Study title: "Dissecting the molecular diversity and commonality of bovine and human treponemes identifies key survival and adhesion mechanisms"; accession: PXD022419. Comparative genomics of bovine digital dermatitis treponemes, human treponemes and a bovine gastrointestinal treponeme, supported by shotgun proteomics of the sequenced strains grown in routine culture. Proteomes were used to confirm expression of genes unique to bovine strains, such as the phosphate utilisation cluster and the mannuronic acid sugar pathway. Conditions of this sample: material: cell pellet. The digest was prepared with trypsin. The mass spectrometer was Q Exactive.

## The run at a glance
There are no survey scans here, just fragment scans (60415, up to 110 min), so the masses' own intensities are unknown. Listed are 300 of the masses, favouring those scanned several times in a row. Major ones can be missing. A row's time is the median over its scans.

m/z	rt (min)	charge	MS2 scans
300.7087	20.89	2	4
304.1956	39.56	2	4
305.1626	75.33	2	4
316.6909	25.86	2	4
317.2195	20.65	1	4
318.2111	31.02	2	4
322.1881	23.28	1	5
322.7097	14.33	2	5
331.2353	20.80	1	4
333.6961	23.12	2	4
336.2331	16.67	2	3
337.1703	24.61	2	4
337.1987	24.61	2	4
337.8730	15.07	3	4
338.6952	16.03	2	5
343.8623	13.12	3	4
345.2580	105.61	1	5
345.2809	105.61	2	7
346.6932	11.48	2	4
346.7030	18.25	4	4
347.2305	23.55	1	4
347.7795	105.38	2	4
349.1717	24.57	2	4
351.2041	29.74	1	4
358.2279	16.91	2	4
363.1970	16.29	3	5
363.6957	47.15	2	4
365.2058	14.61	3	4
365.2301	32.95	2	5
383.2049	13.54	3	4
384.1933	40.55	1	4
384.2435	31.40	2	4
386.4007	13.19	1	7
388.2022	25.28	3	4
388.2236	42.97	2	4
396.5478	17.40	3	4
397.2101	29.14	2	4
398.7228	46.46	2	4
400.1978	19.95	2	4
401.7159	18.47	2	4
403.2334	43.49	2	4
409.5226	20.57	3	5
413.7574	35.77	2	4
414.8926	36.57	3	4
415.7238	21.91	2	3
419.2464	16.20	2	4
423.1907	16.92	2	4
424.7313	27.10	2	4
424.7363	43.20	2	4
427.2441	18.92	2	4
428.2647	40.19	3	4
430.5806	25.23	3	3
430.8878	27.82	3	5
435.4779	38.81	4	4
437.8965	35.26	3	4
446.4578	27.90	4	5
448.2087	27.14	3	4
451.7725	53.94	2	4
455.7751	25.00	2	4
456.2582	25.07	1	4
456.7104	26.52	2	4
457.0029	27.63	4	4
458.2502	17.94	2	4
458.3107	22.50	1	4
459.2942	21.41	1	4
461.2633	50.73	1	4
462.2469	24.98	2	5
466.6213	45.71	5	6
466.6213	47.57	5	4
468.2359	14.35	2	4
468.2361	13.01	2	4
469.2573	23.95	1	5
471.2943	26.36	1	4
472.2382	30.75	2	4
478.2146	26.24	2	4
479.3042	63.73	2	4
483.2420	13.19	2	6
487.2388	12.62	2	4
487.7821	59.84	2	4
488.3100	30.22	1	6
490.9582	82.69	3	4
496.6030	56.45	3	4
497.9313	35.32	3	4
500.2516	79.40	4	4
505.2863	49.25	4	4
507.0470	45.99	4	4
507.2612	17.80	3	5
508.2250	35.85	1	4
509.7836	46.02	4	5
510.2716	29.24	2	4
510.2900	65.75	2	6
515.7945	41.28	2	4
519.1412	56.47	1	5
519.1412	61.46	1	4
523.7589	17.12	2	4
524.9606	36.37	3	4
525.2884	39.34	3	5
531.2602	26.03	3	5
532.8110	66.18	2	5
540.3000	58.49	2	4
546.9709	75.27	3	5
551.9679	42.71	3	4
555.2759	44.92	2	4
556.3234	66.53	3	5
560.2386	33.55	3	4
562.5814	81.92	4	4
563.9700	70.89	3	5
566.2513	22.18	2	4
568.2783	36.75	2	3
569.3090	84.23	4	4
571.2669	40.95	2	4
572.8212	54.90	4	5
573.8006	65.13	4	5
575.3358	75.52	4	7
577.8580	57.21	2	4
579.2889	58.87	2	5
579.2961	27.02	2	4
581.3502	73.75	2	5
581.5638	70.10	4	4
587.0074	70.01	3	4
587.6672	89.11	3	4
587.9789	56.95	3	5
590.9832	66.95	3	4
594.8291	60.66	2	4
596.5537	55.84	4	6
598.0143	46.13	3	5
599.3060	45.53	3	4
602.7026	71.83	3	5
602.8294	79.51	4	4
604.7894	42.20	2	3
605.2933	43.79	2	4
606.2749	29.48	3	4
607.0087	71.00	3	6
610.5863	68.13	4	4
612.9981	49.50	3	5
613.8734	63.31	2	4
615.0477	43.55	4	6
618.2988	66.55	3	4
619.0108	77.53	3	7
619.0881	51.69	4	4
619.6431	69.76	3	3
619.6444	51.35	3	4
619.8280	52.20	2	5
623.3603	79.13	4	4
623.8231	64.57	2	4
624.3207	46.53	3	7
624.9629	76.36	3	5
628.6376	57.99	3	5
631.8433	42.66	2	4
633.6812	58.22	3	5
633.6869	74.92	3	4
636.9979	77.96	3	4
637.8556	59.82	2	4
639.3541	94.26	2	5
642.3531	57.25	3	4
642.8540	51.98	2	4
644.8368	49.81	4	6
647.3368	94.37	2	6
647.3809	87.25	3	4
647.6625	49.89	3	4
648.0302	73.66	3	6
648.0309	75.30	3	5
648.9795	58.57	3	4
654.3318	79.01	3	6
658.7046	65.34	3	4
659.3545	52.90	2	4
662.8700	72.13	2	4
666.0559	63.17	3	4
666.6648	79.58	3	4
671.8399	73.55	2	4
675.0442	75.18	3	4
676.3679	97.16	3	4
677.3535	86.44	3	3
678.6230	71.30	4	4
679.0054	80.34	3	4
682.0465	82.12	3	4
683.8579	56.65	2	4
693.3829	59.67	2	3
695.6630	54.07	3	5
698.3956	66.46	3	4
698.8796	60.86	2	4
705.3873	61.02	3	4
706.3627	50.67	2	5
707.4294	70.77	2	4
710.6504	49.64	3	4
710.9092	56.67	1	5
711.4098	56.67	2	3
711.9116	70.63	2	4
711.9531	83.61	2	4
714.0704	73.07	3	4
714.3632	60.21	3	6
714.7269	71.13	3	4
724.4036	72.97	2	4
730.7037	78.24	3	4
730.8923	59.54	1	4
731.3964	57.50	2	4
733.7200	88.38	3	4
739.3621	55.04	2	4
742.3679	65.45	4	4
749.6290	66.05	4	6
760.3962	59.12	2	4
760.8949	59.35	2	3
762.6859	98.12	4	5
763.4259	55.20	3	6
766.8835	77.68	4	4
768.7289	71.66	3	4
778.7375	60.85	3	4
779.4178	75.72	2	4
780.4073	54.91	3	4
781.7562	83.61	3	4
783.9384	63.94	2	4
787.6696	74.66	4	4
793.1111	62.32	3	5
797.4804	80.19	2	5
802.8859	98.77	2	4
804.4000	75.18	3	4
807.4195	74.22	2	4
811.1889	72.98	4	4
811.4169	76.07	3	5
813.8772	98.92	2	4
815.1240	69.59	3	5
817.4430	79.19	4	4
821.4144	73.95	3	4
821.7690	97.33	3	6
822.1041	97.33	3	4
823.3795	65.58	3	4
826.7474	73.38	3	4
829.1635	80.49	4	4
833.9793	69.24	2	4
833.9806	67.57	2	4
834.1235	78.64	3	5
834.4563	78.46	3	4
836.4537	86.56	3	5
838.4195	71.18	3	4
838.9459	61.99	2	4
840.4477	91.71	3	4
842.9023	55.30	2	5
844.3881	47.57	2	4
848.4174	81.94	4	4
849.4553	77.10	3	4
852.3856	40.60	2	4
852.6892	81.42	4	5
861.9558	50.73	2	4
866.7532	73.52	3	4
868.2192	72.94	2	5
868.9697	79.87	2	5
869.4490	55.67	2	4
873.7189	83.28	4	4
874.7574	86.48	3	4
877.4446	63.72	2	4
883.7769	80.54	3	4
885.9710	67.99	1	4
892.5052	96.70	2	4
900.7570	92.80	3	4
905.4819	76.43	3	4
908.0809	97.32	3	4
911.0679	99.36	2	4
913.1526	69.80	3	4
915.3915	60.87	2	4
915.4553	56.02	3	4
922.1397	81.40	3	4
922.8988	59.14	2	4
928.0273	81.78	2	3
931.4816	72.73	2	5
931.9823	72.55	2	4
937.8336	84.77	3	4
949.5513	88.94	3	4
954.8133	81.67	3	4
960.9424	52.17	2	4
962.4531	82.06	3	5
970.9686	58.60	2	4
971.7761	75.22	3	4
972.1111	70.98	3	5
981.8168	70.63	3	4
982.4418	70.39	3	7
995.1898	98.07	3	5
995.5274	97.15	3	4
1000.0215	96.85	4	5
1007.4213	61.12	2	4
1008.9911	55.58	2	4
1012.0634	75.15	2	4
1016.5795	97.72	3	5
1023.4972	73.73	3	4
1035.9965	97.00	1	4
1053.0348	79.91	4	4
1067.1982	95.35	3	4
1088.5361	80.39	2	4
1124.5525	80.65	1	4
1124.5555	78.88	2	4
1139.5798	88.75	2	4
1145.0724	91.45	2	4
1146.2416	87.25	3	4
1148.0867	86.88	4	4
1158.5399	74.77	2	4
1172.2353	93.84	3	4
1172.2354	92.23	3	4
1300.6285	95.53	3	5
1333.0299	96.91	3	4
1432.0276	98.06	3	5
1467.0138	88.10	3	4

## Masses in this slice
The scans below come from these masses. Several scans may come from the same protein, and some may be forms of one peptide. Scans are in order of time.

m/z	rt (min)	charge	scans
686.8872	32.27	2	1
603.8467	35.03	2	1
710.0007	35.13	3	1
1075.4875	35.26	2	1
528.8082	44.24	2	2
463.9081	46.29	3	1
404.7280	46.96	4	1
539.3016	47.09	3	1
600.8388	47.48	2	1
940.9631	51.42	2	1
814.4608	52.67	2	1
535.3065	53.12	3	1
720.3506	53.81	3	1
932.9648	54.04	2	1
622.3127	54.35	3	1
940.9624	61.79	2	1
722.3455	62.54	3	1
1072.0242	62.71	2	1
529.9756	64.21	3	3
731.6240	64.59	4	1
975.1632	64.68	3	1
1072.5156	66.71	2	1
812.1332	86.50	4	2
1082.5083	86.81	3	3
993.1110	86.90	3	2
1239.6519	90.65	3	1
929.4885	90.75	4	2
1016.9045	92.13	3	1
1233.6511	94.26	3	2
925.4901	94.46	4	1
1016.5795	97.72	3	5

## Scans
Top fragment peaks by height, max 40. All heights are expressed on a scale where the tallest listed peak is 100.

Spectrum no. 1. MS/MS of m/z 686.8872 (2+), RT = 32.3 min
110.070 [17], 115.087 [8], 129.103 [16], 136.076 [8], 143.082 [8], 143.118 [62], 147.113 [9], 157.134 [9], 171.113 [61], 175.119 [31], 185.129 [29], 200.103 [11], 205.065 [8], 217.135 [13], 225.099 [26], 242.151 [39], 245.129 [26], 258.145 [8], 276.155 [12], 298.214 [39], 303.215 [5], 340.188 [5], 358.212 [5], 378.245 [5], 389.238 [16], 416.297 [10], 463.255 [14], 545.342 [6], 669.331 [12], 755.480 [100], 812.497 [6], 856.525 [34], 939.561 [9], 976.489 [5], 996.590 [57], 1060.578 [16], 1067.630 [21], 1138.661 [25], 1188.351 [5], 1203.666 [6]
First choice: AVAAGM(ox)TPLELKR (firm, 99%)
Protein: Chaperonin GroEL (groL, A0A0B7GQ81, Treponema phagedenis)
Annotation:
755.480: y6
143.118: a2
171.113: b2
996.590: y9-CH4SO
242.151: b3
856.525: y7
175.119: y1
1138.661: y11-CH4SO
1067.630: y10-CH4SO
1060.578: y9
200.103: AAG internal
416.297: y3
939.561: y8-CH4SO
115.087: AA-CO internal
205.065: GM(ox) internal
143.082: AA internal
545.342: y4
303.215: y2
340.188: PLE internal
378.245: y6^2

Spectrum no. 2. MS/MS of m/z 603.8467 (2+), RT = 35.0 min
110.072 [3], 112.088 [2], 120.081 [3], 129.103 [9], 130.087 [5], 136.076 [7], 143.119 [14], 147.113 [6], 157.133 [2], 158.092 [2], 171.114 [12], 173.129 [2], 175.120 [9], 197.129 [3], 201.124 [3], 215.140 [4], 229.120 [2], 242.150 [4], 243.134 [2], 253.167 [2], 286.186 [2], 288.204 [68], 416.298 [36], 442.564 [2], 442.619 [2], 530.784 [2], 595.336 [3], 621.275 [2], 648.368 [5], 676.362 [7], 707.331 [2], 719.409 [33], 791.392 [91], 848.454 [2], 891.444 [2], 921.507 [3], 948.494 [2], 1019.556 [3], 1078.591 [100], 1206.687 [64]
First choice: AVAIAVEDIRK, carrying a sodium ion in place of a proton (+21.982 Da) at an undetermined site (good, 90%)
Protein: Chaperonin GroEL (groL, A0A0B7GQ81, Treponema phagedenis)
Annotation:
791.392: b8
1206.687: precursor
416.298: y3
143.119: a2
171.114: b2
129.103: y1-H2O
676.362: b7
147.113: y1
648.368: a7
130.087: y1-NH3
242.150: b3
595.336: precursor-NH3^2
1019.556: y9-NH3
112.088: imm(R-NH3)
286.186: y2-NH3

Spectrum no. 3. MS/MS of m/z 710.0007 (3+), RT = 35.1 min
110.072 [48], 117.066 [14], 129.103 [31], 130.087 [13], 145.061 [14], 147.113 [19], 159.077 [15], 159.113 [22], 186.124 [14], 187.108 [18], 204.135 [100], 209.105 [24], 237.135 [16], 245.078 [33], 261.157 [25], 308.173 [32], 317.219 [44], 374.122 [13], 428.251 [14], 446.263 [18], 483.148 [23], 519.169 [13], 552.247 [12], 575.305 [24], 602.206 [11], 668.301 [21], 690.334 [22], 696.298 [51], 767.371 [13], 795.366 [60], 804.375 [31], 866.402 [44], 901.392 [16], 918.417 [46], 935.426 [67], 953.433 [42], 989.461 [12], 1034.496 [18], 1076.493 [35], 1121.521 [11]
First choice: GSDEVAHVASVSANNDEEIGK (firm, 99%)
Protein: Chaperonin GroEL (groL, A0A0B7GQ81, Treponema phagedenis)
Annotation:
204.135: y2
935.426: b10-H2O
795.366: b8
696.298: b7
110.072: imm(H)
918.417: y8
317.219: y3
866.402: b9
953.433: b10
1076.493: y10
245.078: DE internal
308.173: VAH internal
129.103: y1-H2O
804.375: y7
209.105: AH internal
575.305: y5
159.113: y3^2
690.334: y6
668.301: a7
147.113: y1
1034.496: b11-H2O
446.263: y4
187.108: y2-NH3
237.135: HV internal
901.392: y8-NH3
159.077: AS internal
186.124: y2-H2O
145.061: b2
117.066: a2
428.251: y4-H2O
130.087: y1-NH3
374.122: DEE internal
767.371: a8
989.461: y9
1121.521: b12-H2O

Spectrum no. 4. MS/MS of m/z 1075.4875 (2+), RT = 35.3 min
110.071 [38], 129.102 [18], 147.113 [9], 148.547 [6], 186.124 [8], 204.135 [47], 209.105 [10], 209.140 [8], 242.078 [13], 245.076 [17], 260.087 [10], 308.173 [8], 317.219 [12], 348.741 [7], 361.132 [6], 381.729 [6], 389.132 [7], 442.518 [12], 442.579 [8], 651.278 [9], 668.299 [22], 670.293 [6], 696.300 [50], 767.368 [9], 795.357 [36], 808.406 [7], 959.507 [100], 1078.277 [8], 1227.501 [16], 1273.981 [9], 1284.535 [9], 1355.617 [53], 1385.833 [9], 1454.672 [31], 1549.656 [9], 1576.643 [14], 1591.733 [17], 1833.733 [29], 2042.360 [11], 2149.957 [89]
First choice: GSDEVAHVASVSANNDEEIGK, carrying a sodium ion in place of a proton (+21.982 Da) at an undetermined site (tentative, 40%)
Protein: Chaperonin GroEL (groL, A0A0B7GQ81, Treponema phagedenis), if the peptide is right
Annotation:
2149.957: precursor
1355.617: y13
696.300: b7
204.135: y2
110.071: imm(H)
795.357: b8
1454.672: y14
1833.733: b18
668.299: a7
129.102: y1-H2O
1591.733: y15
245.076: DE internal
242.078: b3-H2O
317.219: y3
260.087: b3
209.105: AH internal
767.368: a8
147.113: y1
308.173: VAH internal
186.124: y2-H2O
389.132: b4

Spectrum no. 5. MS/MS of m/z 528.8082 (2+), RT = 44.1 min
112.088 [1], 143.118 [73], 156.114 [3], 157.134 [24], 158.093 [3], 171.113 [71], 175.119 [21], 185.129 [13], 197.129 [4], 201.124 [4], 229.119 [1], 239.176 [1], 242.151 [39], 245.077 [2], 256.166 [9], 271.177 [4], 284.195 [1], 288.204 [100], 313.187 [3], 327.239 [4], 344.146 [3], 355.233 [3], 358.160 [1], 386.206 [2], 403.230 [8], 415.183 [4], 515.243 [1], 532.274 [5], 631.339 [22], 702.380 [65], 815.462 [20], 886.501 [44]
First choice: AVAIAVEDIR (firm, 99%)
Protein: Chaperonin GroEL (groL, A0A0B7GQ81, Treponema phagedenis)
Annotation:
288.204: y2
143.118: a2
171.113: b2
702.380: y6
886.501: y8
242.151: b3
157.134: AI-CO internal
631.339: y5
175.119: y1
815.462: y7
185.129: AI internal
256.166: AIA internal
403.230: y3
532.274: y4
415.183: AVED internal
271.177: y2-NH3
201.124: VE-CO internal
327.239: a4
158.093: y1-NH3
344.146: VED internal
355.233: b4
245.077: ED internal
386.206: y3-NH3
284.195: VAI internal
515.243: y4-NH3
112.088: imm(R-NH3)
229.119: VE internal
358.160: EDI internal

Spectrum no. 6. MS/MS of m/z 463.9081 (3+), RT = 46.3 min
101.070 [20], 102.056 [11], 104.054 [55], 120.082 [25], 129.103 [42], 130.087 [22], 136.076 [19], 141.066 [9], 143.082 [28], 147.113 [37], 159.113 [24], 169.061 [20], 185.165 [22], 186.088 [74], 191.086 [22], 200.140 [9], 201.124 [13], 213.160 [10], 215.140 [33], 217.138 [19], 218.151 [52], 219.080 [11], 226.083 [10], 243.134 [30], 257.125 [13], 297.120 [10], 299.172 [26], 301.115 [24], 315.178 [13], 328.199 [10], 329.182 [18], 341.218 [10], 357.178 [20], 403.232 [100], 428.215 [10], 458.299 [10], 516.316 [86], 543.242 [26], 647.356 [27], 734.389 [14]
First choice: LENADISMLGQAK (firm, 99%)
Protein: Chaperonin GroEL (groL, A0A0B7GQ81, Treponema phagedenis)
Annotation:
403.232: y4
516.316: y5
186.088: NA internal
104.054: imm(M)
218.151: y2
129.103: y1-H2O
147.113: y1
215.140: a2
243.134: b2
647.356: y6
543.242: b5
299.172: LGQ internal
301.115: NAD internal
191.086: SM-CO internal
130.087: y1-NH3
101.070: imm(Q)
357.178: b3
329.182: a3
734.389: y7
201.124: y2-NH3
257.125: GQA internal
102.056: imm(E)
219.080: SM internal
328.199: y3-H2O
428.215: b4
200.140: y2-H2O

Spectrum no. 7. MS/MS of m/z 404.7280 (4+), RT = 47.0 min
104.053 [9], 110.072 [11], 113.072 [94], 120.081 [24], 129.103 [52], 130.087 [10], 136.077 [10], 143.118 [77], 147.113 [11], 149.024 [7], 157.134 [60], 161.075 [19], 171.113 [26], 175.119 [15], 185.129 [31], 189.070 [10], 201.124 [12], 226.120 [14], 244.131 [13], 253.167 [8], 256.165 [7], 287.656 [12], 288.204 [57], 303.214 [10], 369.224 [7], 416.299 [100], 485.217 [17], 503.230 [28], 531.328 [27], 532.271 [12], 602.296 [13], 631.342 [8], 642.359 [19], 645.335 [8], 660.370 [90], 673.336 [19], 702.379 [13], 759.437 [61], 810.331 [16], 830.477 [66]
First choice: GMDKAVAIAVEDIRK (firm, 99%)
Protein: Chaperonin GroEL (groL, A0A0B7GQ81, Treponema phagedenis)
Annotation:
416.299: y3
660.370: y5
143.118: AV-CO internal
830.477: y7
759.437: y6
157.134: AI-CO internal
129.103: y1-H2O
185.129: AI internal
503.230: b5
531.328: y4
171.113: AV internal
673.336: b7
642.359: y5-H2O
161.075: a2
485.217: b5-H2O
602.296: b6
244.131: DK internal
147.113: y1
303.214: y2
130.087: y1-NH3
189.070: b2
104.053: imm(M)
256.165: AIA internal

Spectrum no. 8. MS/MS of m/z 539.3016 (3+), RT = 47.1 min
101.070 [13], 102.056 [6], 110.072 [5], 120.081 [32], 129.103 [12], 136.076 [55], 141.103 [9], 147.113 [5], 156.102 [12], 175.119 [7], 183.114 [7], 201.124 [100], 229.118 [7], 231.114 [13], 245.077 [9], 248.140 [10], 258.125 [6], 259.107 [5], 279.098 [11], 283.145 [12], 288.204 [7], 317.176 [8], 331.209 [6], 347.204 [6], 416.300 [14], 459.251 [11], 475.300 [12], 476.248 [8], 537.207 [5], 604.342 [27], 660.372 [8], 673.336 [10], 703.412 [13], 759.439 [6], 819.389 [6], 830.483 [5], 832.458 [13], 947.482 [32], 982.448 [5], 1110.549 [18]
Same neutral mass as scan 7, in a different charge state and at about the same time. Recurring here: that scan's b7, y1, y3, y5, y6 and y7.
First choice: GMDKAVAIAVEDIRK (good, 90%)
Protein: Chaperonin GroEL (groL, A0A0B7GQ81, Treponema phagedenis)
Annotation:
416.300: y3
129.103: y1-H2O
673.336: b7
660.372: y5
102.056: imm(E)
759.439: y6
147.113: y1
830.483: y7
Looks chimeric with: DIQFYDEVETARK/3 at m/z 538.60, with b2 229.118, y4 475.300, y5 604.342, y6 703.412, y7 832.458, y8 947.482, y9 1110.549

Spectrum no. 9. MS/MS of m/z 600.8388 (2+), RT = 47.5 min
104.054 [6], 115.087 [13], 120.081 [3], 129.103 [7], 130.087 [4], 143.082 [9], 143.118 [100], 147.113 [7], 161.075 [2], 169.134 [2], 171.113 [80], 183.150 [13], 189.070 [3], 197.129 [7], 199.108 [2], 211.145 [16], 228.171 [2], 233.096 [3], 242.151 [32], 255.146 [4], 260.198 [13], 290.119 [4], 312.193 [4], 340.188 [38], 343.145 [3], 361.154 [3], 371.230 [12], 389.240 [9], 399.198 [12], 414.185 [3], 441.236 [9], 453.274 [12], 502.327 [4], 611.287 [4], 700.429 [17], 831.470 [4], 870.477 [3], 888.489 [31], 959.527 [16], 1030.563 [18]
Relative to scan 1, the neutral mass is about 172.10 Da lighter. Shared peaks include that scan's b2 and b3. Moved by the same mass: scan 1's y9 to 888.489 (y8 here).
First choice: AVAAGMTPLELK (firm, 99%)
Protein: Chaperonin GroEL (groL, A0A0B7GQ81, Treponema phagedenis)
Annotation:
143.118: a2
171.113: b2
340.188: PLE internal
242.151: b3
888.489: y8
1030.563: y10
700.429: y6
211.145: PL internal
959.527: y9
260.198: y2
183.150: PL-CO internal
115.087: AA-CO internal
371.230: y3-H2O
453.274: PLEL internal
389.240: y3
143.082: AA internal
441.236: TPLE internal
147.113: y1
129.103: y1-H2O
104.054: imm(M)
831.470: y7
312.193: TPL internal
130.087: y1-NH3
290.119: GMT internal
502.327: y4
189.070: GM internal
361.154: AGMT internal
233.096: MT internal
870.477: y8-H2O
161.075: GM-CO internal
199.108: TP internal

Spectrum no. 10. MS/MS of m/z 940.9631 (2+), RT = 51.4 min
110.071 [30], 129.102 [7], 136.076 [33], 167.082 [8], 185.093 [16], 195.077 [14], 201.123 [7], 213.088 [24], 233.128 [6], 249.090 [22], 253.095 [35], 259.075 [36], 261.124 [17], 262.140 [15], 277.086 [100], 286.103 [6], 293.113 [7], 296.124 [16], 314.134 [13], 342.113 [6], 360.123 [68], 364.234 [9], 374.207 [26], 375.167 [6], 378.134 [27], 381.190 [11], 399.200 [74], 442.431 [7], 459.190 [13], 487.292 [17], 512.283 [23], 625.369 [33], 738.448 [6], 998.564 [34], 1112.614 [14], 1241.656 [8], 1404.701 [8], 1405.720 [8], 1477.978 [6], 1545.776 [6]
First choice: M(ox)ETVYENPYILIHDK (firm, 99%)
Protein: Chaperonin GroEL (groL, A0A0B7GQ81, Treponema phagedenis)
Annotation:
277.086: b2
399.200: y3
360.123: b3-H2O
259.075: b2-H2O
253.095: HD internal
998.564: y8
136.076: imm(Y)
625.369: y5
110.071: imm(H)
378.134: b3
374.207: PYI internal
213.088: b2-CH4SO
512.283: y4
249.090: a2
261.124: PY internal
487.292: PYIL internal
262.140: y2
1112.614: y9
314.134: b3-CH4SO
459.190: b4-H2O
381.190: y3-H2O
364.234: LIH internal
1241.656: y10
201.123: TV internal
129.102: y1-H2O
293.113: YE internal
375.167: NPY internal
738.448: y6
233.128: PY-CO internal

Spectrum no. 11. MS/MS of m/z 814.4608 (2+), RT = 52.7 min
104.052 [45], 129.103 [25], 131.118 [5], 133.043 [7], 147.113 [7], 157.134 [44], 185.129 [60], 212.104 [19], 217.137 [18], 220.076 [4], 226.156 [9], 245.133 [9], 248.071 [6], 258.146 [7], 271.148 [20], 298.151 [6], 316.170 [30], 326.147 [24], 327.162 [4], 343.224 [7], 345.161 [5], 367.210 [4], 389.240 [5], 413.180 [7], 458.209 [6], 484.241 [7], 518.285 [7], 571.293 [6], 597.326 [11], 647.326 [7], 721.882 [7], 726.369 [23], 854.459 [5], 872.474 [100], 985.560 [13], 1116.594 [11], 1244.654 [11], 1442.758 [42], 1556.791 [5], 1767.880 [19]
First choice: EGLKAVAAGMTPLELK (tentative, 60%)
Protein: Chaperonin GroEL (groL, A0A0B7GQ81, Treponema phagedenis), if the peptide is right
Annotation:
104.052: imm(M)
129.103: y1-H2O
147.113: y1
389.240: y3
Looks chimeric with: ALMLC(cam)SPNNPTGAMIPKEELEK/3 at m/z 815.07, with b2 185.129, b3 316.170, y4 518.285, y5 647.326, y7 872.474, y8 985.560, y9 1116.594, y11 1244.654, y13 1442.758, y14 1556.791

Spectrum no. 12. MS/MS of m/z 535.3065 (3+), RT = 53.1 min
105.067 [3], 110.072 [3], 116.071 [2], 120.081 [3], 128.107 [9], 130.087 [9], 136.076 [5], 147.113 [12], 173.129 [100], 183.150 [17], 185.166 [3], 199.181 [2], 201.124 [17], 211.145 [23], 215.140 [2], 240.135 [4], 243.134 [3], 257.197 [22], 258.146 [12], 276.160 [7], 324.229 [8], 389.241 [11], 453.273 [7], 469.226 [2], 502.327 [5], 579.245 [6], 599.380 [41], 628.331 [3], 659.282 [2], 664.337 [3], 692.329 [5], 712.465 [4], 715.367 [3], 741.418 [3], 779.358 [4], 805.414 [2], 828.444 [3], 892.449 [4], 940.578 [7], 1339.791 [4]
First choice: SISTM(ox)KDLLPLLEK (firm, 99%)
Protein: Chaperonin GroEL (groL, A0A0B7GQ81, Treponema phagedenis)
Annotation:
173.129: a2
599.380: y5
211.145: LP internal
201.124: b2
183.150: LP-CO internal
147.113: y1
258.146: y2-H2O
389.241: y3
130.087: y1-NH3
324.229: LLP internal
453.273: PLLE internal
276.160: y2
940.578: y8
502.327: y4
892.449: b8
712.465: y6
1339.791: y12-CH4SO
779.358: b7
715.367: b7-CH4SO
243.134: LE internal
664.337: b6
215.140: LE-CO internal

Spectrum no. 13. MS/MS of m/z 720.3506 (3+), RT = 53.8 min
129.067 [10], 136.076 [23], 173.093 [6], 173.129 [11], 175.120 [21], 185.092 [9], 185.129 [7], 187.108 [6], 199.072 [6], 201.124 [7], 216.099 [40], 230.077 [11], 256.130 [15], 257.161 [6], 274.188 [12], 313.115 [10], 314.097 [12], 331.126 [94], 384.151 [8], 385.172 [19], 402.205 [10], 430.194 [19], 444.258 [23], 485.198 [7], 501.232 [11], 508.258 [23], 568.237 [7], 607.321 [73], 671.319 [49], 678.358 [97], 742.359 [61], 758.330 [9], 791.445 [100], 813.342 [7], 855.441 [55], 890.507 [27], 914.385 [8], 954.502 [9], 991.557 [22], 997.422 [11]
First choice: TNDVAGDGTTTATVLAYSM(ox)VR (firm, 99%)
Protein: Chaperonin GroEL (groL, A0A0B7GQ81, Treponema phagedenis)
Annotation:
791.445: y7-CH4SO
678.358: y6-CH4SO
331.126: b3
607.321: y5-CH4SO
742.359: y6
855.441: y7
671.319: y5
216.099: b2
890.507: y8-CH4SO
508.258: y4
444.258: y4-CH4SO
136.076: imm(Y)
991.557: y9-CH4SO
175.120: y1
430.194: b4
314.097: b3-NH3
274.188: y2
501.232: b5
230.077: ND internal
173.129: TV-CO internal
313.115: b3-H2O
129.067: AG internal
954.502: y8
914.385: b10-H2O
201.124: TV internal
185.129: LA internal
813.342: b9-H2O
257.161: y2-NH3
199.072: b2-NH3
173.093: TA internal

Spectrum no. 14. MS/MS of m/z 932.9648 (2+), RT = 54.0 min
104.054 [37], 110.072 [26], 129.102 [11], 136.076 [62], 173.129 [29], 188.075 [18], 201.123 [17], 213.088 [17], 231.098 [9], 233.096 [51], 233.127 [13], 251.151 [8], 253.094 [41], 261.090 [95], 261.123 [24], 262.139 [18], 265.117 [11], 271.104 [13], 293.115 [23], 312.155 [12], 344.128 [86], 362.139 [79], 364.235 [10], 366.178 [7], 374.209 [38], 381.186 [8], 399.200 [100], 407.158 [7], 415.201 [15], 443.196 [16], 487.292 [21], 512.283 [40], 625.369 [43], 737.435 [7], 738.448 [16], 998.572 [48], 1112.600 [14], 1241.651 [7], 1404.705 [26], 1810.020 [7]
Relative to scan 10, the neutral mass is about 16.00 Da lighter. Recurring here: that scan's y2, y3, y4, y5, y6, y8, y9 and y10. Shifted by that mass: that scan's b2 to 261.090, b3 to 362.139.
First choice: METVYENPYILIHDK (firm, 99%)
Protein: Chaperonin GroEL (groL, A0A0B7GQ81, Treponema phagedenis)
Annotation:
399.200: y3
261.090: b2
344.128: b3-H2O
362.139: b3
136.076: imm(Y)
233.096: a2
998.572: y8
625.369: y5
253.094: HD internal
512.283: y4
374.209: PYI internal
104.054: imm(M)
173.129: TV-CO internal
1404.705: y11
110.072: imm(H)
261.123: PY internal
293.115: YE internal
487.292: PYIL internal
262.139: y2
213.088: ET-H2O internal
201.123: TV internal
443.196: b4-H2O
738.448: y6
1112.600: y9
233.127: PY-CO internal
129.102: y1-H2O
265.117: YE-CO internal
364.235: LIH internal
231.098: ET internal
381.186: y3-H2O
251.151: IH internal
407.158: YEN internal
366.178: IHD internal
737.435: PYILIH internal
1241.651: y10

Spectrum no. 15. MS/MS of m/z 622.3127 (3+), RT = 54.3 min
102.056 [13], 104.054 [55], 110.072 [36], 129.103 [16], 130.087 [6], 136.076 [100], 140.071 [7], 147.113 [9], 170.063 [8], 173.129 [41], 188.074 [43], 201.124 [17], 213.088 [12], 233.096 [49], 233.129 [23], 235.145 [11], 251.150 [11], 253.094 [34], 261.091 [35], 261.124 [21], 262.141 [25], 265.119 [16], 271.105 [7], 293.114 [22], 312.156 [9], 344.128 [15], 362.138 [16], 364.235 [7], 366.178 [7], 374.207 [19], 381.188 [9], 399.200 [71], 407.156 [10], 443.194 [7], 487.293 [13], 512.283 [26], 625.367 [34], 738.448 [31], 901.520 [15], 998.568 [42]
The same neutral mass as scan 14, in a different charge state and at about the same time. Recurring here: scan 14's b2, b3, y2, y3, y4, y5, y6 and y8.
First choice: METVYENPYILIHDK (firm, 99%)
Protein: Chaperonin GroEL (groL, A0A0B7GQ81, Treponema phagedenis)
Annotation:
136.076: imm(Y)
399.200: y3
104.054: imm(M)
233.096: a2
998.568: y8
173.129: TV-CO internal
110.072: imm(H)
261.091: b2
625.367: y5
253.094: HD internal
738.448: y6
512.283: y4
262.141: y2
233.129: PY-CO internal
293.114: YE internal
261.124: PY internal
374.207: PYI internal
201.124: TV internal
362.138: b3
129.103: y1-H2O
265.119: YE-CO internal
344.128: b3-H2O
901.520: y7
102.056: imm(E)
487.293: PYIL internal
251.150: IH internal
407.156: YEN internal
381.188: y3-H2O
147.113: y1
443.194: b4-H2O
364.235: LIH internal
366.178: IHD internal
130.087: y1-NH3

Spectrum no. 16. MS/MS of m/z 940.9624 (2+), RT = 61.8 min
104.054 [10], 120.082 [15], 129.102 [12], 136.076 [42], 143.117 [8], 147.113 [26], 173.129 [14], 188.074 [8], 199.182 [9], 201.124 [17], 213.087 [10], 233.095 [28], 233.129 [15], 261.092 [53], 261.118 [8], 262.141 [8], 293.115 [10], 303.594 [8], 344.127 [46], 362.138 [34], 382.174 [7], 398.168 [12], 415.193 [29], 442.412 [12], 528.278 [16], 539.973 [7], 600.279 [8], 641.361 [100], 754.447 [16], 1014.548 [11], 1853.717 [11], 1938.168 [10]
Compared with scan 15, this peptide measures about 15.99 Da heavier. The peaks in common include scan 15's b2, b3, y1 and y2. Moved by the same mass: scan 15's y3 to 415.193, y4 to 528.278, y5 to 641.361, y6 to 754.447.
First choice: METVYENPYILIH(ox)DK (good, 90%)
Protein: Chaperonin GroEL (groL, A0A0B7GQ81, Treponema phagedenis)
Annotation:
641.361: y5
261.092: b2
344.127: b3-H2O
136.076: imm(Y)
362.138: b3
415.193: y3
233.095: a2
147.113: y1
201.124: TV internal
754.447: y6
528.278: y4
173.129: TV-CO internal
129.102: y1-H2O
398.168: y3-NH3
104.054: imm(M)
293.115: YE internal
262.141: y2
382.174: IH(ox)D internal

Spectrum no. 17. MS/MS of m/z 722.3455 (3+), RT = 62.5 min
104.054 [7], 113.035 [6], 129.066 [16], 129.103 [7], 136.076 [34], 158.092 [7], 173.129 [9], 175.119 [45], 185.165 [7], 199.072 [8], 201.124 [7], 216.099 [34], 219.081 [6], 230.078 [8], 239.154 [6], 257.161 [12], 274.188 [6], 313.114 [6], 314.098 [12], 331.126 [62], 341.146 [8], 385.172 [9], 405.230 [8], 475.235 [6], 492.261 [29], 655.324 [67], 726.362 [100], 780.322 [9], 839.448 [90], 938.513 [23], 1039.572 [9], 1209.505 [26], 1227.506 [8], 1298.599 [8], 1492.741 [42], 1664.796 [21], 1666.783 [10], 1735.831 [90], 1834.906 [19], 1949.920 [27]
Compared with scan 13, this peptide measures about 5.98 Da heavier. Recurring here: that scan's b2, b3, y1 and y2.
First choice: TNDVAGDGTTTATVLAYSMVR with a sodium ion in place of a proton (+21.982 Da); the site is not settled (good, 90%)
Protein: Chaperonin GroEL (groL, A0A0B7GQ81, Treponema phagedenis)
Annotation:
726.362: y6
839.448: y7
1735.831: y17
655.324: y5
331.126: b3
175.119: y1
136.076: imm(Y)
216.099: b2
492.261: y4
1949.920: y19
1209.505: b13-H2O
938.513: y8
1664.796: y16
1834.906: y18
129.066: AG internal
314.098: b3-NH3
257.161: y2-NH3
173.129: TV-CO internal
1039.572: y9
1227.506: b13
230.078: ND internal
199.072: b2-NH3
405.230: y3
104.054: imm(M)
201.124: TV internal
158.092: y1-NH3
313.114: b3-H2O
475.235: y4-NH3
219.081: SM internal
274.188: y2

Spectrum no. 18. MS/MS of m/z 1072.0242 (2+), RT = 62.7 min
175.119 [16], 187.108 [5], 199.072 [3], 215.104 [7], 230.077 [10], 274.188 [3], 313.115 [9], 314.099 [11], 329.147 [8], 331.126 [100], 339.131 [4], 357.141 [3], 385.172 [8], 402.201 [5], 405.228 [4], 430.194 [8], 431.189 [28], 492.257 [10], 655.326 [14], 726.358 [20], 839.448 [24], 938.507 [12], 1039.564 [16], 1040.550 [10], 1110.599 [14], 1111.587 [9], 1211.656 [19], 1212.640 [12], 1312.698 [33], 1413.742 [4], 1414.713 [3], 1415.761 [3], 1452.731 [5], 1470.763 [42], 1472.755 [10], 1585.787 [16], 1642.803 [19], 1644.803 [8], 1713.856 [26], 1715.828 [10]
Against scan 13, the neutral mass is about 16.00 Da lighter. The peaks in common include that scan's b3, b4, y1 and y2. Shifted by that mass: scan 13's y4 to 492.257, y5 to 655.326, y6 to 726.358, y7 to 839.448, y8 to 938.507.
First choice: TNDVAGDGTTTATVLAYSMVR (firm, 99%)
Protein: Chaperonin GroEL (groL, A0A0B7GQ81, Treponema phagedenis)
Annotation:
331.126: b3
1470.763: y14
1312.698: y12
1713.856: y17
839.448: y7
726.358: y6
1642.803: y16
1211.656: y11
1039.564: y9
175.119: y1
1585.787: y15
1110.599: y10
655.326: y5
938.507: y8
314.099: b3-NH3
492.257: y4
230.077: ND internal
313.115: b3-H2O
430.194: b4
329.147: NDV internal
215.104: DV internal
402.201: a4
187.108: DV-CO internal
1413.742: y13
405.228: y3
199.072: b2-NH3
274.188: y2

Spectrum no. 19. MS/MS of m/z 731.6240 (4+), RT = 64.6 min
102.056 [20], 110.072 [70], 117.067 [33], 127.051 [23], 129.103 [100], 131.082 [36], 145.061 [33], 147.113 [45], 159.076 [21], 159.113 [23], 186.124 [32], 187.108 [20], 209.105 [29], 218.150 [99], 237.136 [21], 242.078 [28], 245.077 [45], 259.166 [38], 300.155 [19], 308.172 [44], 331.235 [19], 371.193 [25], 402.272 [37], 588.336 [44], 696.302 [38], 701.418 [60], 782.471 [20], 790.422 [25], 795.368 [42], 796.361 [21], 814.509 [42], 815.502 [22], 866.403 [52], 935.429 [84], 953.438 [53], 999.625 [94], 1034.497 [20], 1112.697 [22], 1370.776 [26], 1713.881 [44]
Relative to scan 3, this peptide measures about 795.49 Da heavier. Recurring here: scan 3's b2, b7, b8, b9, b10 and y1. Shifted by that mass: scan 3's y2 to 999.625 (y10 here), y3 to 1112.697 (y11 here), y5 to 1370.776 (y13 here), y8 to 1713.881 (y16 here).
First choice: GSDEVAHVASVSANNDEEIGKILADAIAK (firm, 99%)
Protein: Chaperonin GroEL (groL, A0A0B7GQ81, Treponema phagedenis)
Annotation:
129.103: y1-H2O
218.150: y2
999.625: y10
935.429: b10-H2O
110.072: imm(H)
701.418: y7
953.438: b10
866.403: b9
147.113: y1
245.077: DE internal
588.336: y6
308.172: VAH internal
1713.881: y16
795.368: b8
814.509: y8
696.302: b7
402.272: y4
131.082: AS-CO internal
117.067: a2
145.061: b2
186.124: GK internal
209.105: AH internal
242.078: b3-H2O
1370.776: y13
371.193: LADA internal
127.051: b2-H2O
159.113: SV-CO internal
1112.697: y11
237.136: HV internal
159.076: AS internal
187.108: SV internal
102.056: imm(E)
1034.497: b11-H2O
331.235: y3
300.155: EVA internal

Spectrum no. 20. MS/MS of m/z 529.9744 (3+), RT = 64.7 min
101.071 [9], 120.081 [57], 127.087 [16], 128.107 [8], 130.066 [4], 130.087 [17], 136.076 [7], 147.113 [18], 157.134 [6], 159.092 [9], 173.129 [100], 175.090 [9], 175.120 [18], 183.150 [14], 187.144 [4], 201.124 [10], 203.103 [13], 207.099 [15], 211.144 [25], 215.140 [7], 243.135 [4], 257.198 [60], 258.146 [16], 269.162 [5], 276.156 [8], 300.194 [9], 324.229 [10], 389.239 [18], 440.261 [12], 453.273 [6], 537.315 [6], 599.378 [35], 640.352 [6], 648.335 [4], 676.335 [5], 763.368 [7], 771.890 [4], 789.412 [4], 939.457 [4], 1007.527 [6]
Against scan 12, the neutral mass is about 16.00 Da lighter. The peaks in common include that scan's b2, y1, y2, y3 and y5. Shifted by that mass: scan 12's b6 to 648.335, b7 to 763.368.
First choice: SISTMKDLLPLLEK (firm, 99%)
Protein: Chaperonin GroEL (groL, A0A0B7GQ81, Treponema phagedenis)
Annotation:
173.129: a2
599.378: y5
211.144: LP internal
147.113: y1
389.239: y3
130.087: y1-NH3
258.146: y2-H2O
183.150: LP-CO internal
201.124: b2
324.229: LLP internal
300.194: y5^2
276.156: y2
215.140: LE-CO internal
763.368: b7
453.273: PLLE internal
648.335: b6
243.135: LE internal

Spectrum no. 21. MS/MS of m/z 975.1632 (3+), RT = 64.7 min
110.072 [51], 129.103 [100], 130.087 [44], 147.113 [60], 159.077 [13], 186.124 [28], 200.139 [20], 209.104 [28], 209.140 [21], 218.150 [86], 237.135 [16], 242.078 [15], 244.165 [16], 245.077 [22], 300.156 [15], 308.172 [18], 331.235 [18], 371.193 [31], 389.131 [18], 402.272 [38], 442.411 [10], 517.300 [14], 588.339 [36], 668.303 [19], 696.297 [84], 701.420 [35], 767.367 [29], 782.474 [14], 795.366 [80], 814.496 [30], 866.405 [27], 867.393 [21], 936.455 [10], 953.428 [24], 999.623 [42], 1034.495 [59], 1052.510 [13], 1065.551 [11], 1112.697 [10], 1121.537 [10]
Same neutral mass as scan 19, in a different charge state and at about the same time. The peaks in common include scan 19's y1, y2, y3, y4, y6, y7, y10 and y11.
First choice: GSDEVAHVASVSANNDEEIGKILADAIAK (firm, 99%)
Protein: Chaperonin GroEL (groL, A0A0B7GQ81, Treponema phagedenis)
Annotation:
129.103: y1-H2O
218.150: y2
696.297: b7
795.366: b8
147.113: y1
1034.495: b11-H2O
110.072: imm(H)
130.087: y1-NH3
999.623: y10
402.272: y4
588.339: y6
701.420: y7
371.193: LADA internal
767.367: a8
209.104: AH internal
186.124: GK internal
866.405: b9
953.428: b10
245.077: DE internal
209.140: HV-CO internal
200.139: y2-H2O
668.303: a7
308.172: VAH internal
389.131: b4
331.235: y3
237.135: HV internal
242.078: b3-H2O
300.156: EVA internal
517.300: y5
159.077: AS internal
1052.510: b11
1112.697: y11

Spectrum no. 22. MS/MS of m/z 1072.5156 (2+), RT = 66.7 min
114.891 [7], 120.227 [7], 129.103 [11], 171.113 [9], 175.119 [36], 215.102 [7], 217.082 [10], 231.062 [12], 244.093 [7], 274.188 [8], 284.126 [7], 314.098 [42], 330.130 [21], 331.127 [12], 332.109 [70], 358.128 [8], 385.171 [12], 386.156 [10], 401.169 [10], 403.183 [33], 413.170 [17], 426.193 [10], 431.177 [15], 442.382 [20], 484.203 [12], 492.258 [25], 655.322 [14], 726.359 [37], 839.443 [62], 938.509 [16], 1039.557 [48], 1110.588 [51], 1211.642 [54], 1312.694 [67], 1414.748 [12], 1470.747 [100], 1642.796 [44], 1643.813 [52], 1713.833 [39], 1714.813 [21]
Against scan 18, this peptide measures about 0.98 Da heavier. Recurring here: that scan's y8, y9, y10, y11, y12, y14, y16 and y17. Moved by the same mass: scan 18's b3 to 332.109, b4 to 431.177.
First choice: TN(deam)DVAGDGTTTATVLAYSMVR (firm, 98%)
Protein: Chaperonin GroEL (groL, A0A0B7GQ81, Treponema phagedenis)
Annotation:
1470.747: y14
332.109: b3
1312.694: y12
839.443: y7
1211.642: y11
1643.813: y16 iso1
1110.588: y10
1039.557: y9
1642.796: y16
314.098: b3-H2O
1713.833: y17
726.359: y6
175.119: y1
403.183: a4
492.258: y4
330.130: N(deam)DV internal
413.170: b4-H2O
938.509: y8
431.177: b4
655.322: y5
231.062: N(deam)D internal
484.203: b5-H2O
401.169: N(deam)DVA internal
217.082: b2
171.113: VA internal
274.188: y2
215.102: DV internal
244.093: AGD internal

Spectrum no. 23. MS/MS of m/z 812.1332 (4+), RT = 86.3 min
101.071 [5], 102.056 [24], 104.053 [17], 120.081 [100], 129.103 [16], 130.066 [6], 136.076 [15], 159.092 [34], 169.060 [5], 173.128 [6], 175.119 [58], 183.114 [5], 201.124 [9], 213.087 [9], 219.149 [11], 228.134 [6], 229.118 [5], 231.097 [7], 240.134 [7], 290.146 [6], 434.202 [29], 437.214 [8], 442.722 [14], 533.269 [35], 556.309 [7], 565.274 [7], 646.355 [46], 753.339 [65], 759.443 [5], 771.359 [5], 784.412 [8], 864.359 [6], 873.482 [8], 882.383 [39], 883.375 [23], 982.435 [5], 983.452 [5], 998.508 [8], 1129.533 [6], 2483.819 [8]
First choice: VGKDGVIDVDEAQTMETVTEFVEGMQFDR (good, 90%)
Protein: Chaperonin GroEL (groL, A0A0B7GQ81, Treponema phagedenis)
Annotation:
120.081: imm(F)
753.339: y6
175.119: y1
882.383: y7
102.056: imm(E)
104.053: imm(M)
129.103: a2
213.087: ET-H2O internal
201.124: TV internal
437.214: y3
998.508: b10
565.274: y4
231.097: ET internal
556.309: b6
864.359: y7-H2O
173.128: TV-CO internal
290.146: y2
101.071: imm(Q)
183.114: TV-H2O internal
771.359: b15-NH3^2
229.118: ID internal
Looks chimeric with: EKTEWVELVDSGWNILVGSDR/3 at m/z 811.41, with y4 434.202, y5 533.269, y6 646.355, y8 873.482

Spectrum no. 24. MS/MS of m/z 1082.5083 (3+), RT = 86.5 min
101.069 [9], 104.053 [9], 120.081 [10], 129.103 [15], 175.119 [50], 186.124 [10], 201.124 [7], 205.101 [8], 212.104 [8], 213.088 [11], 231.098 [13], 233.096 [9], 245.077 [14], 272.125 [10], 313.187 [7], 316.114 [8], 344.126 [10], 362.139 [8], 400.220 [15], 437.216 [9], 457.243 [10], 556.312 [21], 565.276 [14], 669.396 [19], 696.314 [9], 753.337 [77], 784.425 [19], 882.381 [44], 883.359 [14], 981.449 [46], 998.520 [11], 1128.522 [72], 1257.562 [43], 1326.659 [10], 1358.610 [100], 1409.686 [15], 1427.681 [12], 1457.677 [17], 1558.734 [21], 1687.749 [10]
Same neutral mass as scan 23, in a different charge state and at about the same time. Shared peaks include scan 23's b6, b10, y1, y3, y4, y6 and y7.
First choice: VGKDGVIDVDEAQTMETVTEFVEGMQFDR (firm, 99%)
Protein: Chaperonin GroEL (groL, A0A0B7GQ81, Treponema phagedenis)
Annotation:
1358.610: y11
753.337: y6
1128.522: y9
175.119: y1
981.449: y8
882.381: y7
1257.562: y10
556.312: b6
1558.734: b15
669.396: b7
784.425: b8
1457.677: y12
129.103: a2
1409.686: b14-H2O
400.220: b4
565.276: y4
245.077: DE internal
231.098: ET internal
998.520: b10
213.088: ET-H2O internal
120.081: imm(F)
272.125: DGV internal
344.126: TME-H2O internal
457.243: b5
1326.659: b13
186.124: GK internal
437.216: y3
104.053: imm(M)
696.314: y5
233.096: TM internal
316.114: DEA internal
362.139: TME internal
205.101: TM-CO internal
201.124: TV internal

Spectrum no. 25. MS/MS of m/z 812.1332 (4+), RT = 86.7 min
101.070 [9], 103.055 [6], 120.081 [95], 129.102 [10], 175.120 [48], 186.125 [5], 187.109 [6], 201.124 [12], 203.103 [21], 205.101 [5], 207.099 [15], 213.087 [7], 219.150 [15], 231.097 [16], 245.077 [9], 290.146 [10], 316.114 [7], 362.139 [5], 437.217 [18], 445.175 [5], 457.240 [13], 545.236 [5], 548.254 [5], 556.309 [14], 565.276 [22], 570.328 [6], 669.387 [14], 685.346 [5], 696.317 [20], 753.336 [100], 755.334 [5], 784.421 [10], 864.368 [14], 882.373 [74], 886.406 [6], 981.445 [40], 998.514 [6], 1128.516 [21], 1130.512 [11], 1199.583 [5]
Same precursor as scan 23 and at about the same time. Recurring here: scan 23's b6, b10, y1, y2, y3, y4, y6 and y7.
First choice: VGKDGVIDVDEAQTMETVTEFVEGMQFDR (firm, 99%)
Protein: Chaperonin GroEL (groL, A0A0B7GQ81, Treponema phagedenis)
Annotation:
753.336: y6
120.081: imm(F)
882.373: y7
175.120: y1
981.445: y8
565.276: y4
203.103: ET-CO internal
1128.516: y9
696.317: y5
437.217: y3
231.097: ET internal
669.387: b7
556.309: b6
864.368: y7-H2O
457.240: b5
201.124: TV internal
129.102: a2
290.146: y2
784.421: b8
101.070: imm(Q)
245.077: DE internal
213.087: ET-H2O internal
316.114: DEA internal
886.406: b17-NH3^2
998.514: b10
362.139: TME internal
548.254: y4-NH3
186.125: GK internal

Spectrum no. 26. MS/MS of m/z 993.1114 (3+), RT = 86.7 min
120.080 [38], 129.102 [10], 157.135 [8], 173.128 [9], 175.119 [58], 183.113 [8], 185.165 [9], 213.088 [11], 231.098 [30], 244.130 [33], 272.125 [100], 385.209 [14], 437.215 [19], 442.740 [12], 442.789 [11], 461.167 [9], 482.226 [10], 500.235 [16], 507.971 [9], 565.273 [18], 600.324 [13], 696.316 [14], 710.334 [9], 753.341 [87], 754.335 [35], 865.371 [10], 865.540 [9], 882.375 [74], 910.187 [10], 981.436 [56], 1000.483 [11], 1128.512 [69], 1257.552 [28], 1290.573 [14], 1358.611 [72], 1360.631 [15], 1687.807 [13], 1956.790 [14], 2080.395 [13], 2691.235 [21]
Against scan 24, the neutral mass is about 268.19 Da lighter. The peaks in common include that scan's y4, y5, y6, y7, y8, y9, y10 and y11.
First choice: DGVIDVDEAQTM(ox)ETVTEFVEGMQFDR (firm, 99%)
Protein: Chaperonin GroEL (groL, A0A0B7GQ81, Treponema phagedenis)
Annotation:
272.125: b3
753.341: y6
882.375: y7
1358.611: y11
1128.512: y9
175.119: y1
981.436: y8
120.080: imm(F)
244.130: a3
231.098: ET internal
1257.552: y10
437.215: y3
565.273: y4
500.235: b5
1290.573: b12
385.209: b4
696.316: y5
213.088: ET-H2O internal
482.226: b5-H2O

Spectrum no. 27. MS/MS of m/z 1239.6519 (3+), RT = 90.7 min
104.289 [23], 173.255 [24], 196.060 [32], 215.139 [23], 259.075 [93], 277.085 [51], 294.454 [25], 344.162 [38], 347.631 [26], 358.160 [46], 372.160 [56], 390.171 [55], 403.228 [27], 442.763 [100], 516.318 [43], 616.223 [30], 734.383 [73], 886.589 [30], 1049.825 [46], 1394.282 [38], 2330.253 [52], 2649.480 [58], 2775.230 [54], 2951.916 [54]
First choice: EM(ox)LEDIAILTGGQVVAEELGIKLENADISMLGQAK with an M+2 precursor (tentative, 60%)
Protein: Chaperonin GroEL (groL, A0A0B7GQ81, Treponema phagedenis), if the peptide is right
Annotation:
259.075: b2-H2O
734.383: y7
372.160: b3-H2O
390.171: b3
277.085: b2
358.160: LED internal
516.318: y5
616.223: b5-H2O
403.228: y4

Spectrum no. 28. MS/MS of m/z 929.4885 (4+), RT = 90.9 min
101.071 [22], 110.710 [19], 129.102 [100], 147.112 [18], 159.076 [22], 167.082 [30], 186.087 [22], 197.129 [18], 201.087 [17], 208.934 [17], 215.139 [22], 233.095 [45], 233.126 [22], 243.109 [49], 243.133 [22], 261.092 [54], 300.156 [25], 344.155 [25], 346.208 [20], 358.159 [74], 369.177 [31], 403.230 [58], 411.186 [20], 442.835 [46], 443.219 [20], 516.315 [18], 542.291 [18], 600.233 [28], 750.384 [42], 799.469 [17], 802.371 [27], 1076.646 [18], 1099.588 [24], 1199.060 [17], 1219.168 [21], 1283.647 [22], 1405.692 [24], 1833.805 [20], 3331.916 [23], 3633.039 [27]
Compared with scan 6, this peptide measures about 2325.22 Da heavier. The peaks in common include scan 6's y1, y4 and y5.
First choice: EMLEDIAILTGGQVVAEELGIKLENADISM(ox)LGQAK (tentative, 60%)
Protein: Chaperonin GroEL (groL, A0A0B7GQ81, Treponema phagedenis), if the peptide is right
Annotation:
129.102: y1-H2O
358.159: LED internal
403.230: y4
261.092: b2
243.109: GGQ internal
233.095: a2
750.384: y7
600.233: b5-H2O
802.371: b7
344.155: TGGQ internal
300.156: DIA internal
1405.692: y13
101.071: imm(Q)
346.208: y3
516.315: y5
147.112: y1
799.469: y8-CH4SO

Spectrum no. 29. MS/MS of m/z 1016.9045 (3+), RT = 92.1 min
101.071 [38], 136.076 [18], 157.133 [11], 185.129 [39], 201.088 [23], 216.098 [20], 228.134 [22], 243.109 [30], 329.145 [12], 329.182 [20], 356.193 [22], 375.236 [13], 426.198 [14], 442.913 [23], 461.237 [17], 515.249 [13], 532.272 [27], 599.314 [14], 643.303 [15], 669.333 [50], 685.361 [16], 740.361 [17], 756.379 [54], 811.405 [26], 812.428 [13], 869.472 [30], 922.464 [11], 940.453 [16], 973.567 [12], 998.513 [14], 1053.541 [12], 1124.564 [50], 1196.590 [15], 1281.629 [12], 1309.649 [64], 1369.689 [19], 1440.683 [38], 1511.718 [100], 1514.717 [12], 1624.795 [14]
First choice: no confident match

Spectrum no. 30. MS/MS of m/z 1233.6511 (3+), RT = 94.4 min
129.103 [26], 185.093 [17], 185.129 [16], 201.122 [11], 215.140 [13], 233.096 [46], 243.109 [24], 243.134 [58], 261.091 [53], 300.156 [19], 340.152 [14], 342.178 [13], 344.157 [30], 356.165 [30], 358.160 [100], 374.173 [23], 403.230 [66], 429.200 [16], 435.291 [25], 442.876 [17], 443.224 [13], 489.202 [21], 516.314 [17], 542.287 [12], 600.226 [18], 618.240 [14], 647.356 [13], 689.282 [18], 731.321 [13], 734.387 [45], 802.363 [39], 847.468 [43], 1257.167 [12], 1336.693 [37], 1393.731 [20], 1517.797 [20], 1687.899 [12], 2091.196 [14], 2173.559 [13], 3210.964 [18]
Relative to scan 6, this peptide measures about 2309.23 Da heavier. Shared peaks include scan 6's y4, y5, y6 and y7.
First choice: EMLEDIAILTGGQVVAEELGIKLENADISMLGQAK (good, 90%)
Protein: Chaperonin GroEL (groL, A0A0B7GQ81, Treponema phagedenis)
Annotation:
358.160: LED internal
403.230: y4
243.134: LE internal
261.091: b2
233.096: a2
734.387: y7
847.468: y8
802.363: b7
344.157: TGGQ internal
356.165: b3-H2O
129.103: y1-H2O
243.109: GGQ internal
374.173: b3
489.202: MLED internal
1517.797: y14
300.156: DIA internal
600.226: b5-H2O
516.314: y5
429.200: EDIA internal
185.129: IA internal
618.240: b5
340.152: LED-H2O internal
215.140: LT internal
342.178: GGQV internal
731.321: b6
647.356: y6
1687.899: y16
1257.167: y24^2
201.122: y2-NH3

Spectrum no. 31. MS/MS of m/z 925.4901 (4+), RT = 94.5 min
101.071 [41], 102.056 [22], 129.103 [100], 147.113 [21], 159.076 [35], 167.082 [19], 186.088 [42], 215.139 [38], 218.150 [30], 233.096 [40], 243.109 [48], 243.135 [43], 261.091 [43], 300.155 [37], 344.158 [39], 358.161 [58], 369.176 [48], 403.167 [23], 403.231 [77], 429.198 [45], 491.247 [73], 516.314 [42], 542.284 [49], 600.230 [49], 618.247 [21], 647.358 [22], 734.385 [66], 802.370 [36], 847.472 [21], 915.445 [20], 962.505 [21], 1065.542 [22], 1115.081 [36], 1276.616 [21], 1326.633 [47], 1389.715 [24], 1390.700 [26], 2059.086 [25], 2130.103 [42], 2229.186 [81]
Same neutral mass as scan 30, at another charge and at about the same time. Recurring here: scan 30's b2, b5, b7, y4, y5, y6, y7 and y8.
First choice: EMLEDIAILTGGQVVAEELGIKLENADISMLGQAK (firm, 99%)
Protein: Chaperonin GroEL (groL, A0A0B7GQ81, Treponema phagedenis)
Annotation:
129.103: y1-H2O
2229.186: y21
403.231: y4
734.385: y7
358.161: LED internal
600.230: b5-H2O
243.109: GGQ internal
429.198: EDIA internal
243.135: LE internal
261.091: b2
2130.103: y20
516.314: y5
186.088: GQ internal
101.071: imm(Q)
233.096: a2
344.158: TGGQ internal
215.139: LT internal
300.155: DIA internal
1115.081: y21^2
802.370: b7
159.076: TG internal
218.150: y2
2059.086: y19
1389.715: y13
647.358: y6
1065.542: y20^2
102.056: a1
147.113: y1
847.472: y8
1276.616: y12
618.247: b5
962.505: y9
915.445: b8

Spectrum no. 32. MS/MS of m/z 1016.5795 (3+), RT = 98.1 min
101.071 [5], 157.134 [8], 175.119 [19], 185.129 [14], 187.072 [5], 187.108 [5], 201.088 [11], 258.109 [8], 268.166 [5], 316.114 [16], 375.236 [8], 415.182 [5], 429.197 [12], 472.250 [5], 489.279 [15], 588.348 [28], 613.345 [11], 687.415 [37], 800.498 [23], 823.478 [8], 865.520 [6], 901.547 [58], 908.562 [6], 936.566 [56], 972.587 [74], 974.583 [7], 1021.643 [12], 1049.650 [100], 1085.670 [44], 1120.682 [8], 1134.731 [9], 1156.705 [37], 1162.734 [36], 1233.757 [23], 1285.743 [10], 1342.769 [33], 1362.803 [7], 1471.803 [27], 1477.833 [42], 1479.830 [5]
First choice: IAQSGRPLLIIAEDVEGEALATLVVNSLR (firm, 99%)
Protein: Chaperonin GroEL (groL, A0A0B7GQ81, Treponema phagedenis)
Annotation:
1049.650: b10
972.587: y9
901.547: y8
936.566: b9
1085.670: y10
1477.833: b14
687.415: y6
1156.705: y11
1162.734: b11
1342.769: y13
588.348: y5
1471.803: y14
1233.757: b12
800.498: y7
175.119: y1
316.114: AED internal
489.279: y4
185.129: b2
429.197: IAED internal
613.345: b6
201.088: AE internal
1285.743: y12
1134.731: a11
157.134: a2
823.478: b8
258.109: GEA internal
375.236: y3
1362.803: b13
101.071: imm(Q)
472.250: y4-NH3
187.072: EG internal
415.182: AEDV internal

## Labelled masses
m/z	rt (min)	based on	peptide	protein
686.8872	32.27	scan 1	AVAAGM(ox)TPLELKR	groL
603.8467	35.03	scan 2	AVAIAVEDIRK plus a sodium ion in place of a proton (+21.982 Da), site not determined	groL
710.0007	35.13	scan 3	GSDEVAHVASVSANNDEEIGK	groL
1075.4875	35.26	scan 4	GSDEVAHVASVSANNDEEIGK with a sodium ion in place of a proton (+21.982 Da) (unlocalised) (only a guess)	groL, if the peptide is right
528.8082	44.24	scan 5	AVAIAVEDIR	groL
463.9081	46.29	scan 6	LENADISMLGQAK	groL
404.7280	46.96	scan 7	GMDKAVAIAVEDIRK	groL
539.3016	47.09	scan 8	GMDKAVAIAVEDIRK	groL
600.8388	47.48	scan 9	AVAAGMTPLELK	groL
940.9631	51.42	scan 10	M(ox)ETVYENPYILIHDK	groL
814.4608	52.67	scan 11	EGLKAVAAGMTPLELK (uncertain)	groL, if the peptide is right
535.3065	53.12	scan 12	SISTM(ox)KDLLPLLEK	groL
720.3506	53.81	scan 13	TNDVAGDGTTTATVLAYSM(ox)VR	groL
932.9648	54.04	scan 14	METVYENPYILIHDK	groL
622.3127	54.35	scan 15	METVYENPYILIHDK	groL
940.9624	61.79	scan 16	METVYENPYILIH(ox)DK	groL
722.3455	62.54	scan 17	TNDVAGDGTTTATVLAYSMVR, carrying a sodium ion in place of a proton (+21.982 Da) at an undetermined site	groL
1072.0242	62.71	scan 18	TNDVAGDGTTTATVLAYSMVR	groL
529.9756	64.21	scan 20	SISTMKDLLPLLEK	groL
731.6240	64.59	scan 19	GSDEVAHVASVSANNDEEIGKILADAIAK	groL
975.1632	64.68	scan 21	GSDEVAHVASVSANNDEEIGKILADAIAK	groL
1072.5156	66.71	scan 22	TN(deam)DVAGDGTTTATVLAYSMVR	groL
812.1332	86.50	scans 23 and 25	VGKDGVIDVDEAQTMETVTEFVEGMQFDR	groL
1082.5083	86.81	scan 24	VGKDGVIDVDEAQTMETVTEFVEGMQFDR	groL
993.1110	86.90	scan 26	DGVIDVDEAQTM(ox)ETVTEFVEGMQFDR	groL
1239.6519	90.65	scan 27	EM(ox)LEDIAILTGGQVVAEELGIKLENADISMLGQAK with an M+2 precursor (uncertain)	groL, if the peptide is right
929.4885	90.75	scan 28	EMLEDIAILTGGQVVAEELGIKLENADISM(ox)LGQAK (uncertain)	groL, if the peptide is right
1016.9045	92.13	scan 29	unlabelled	-
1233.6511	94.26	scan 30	EMLEDIAILTGGQVVAEELGIKLENADISMLGQAK	groL
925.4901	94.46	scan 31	EMLEDIAILTGGQVVAEELGIKLENADISMLGQAK	groL
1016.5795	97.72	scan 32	IAQSGRPLLIIAEDVEGEALATLVVNSLR	groL

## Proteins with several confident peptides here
- Scans 1, 2, 3, 5, 6, 7, 8, 9, 10, 12, 13, 14, 15, 16, 17, 18, 19, 20, 21, 22, 23, 24, 25, 26, 30, 31 and 32: 15 peptides of Chaperonin GroEL (groL, A0A0B7GQ81, Treponema phagedenis). These scans cover residues 80-100, 105-132, 139-196, 210-267 and 286-320 of its 544 residues. Scans 4, 11, 27 and 28 may belong here too.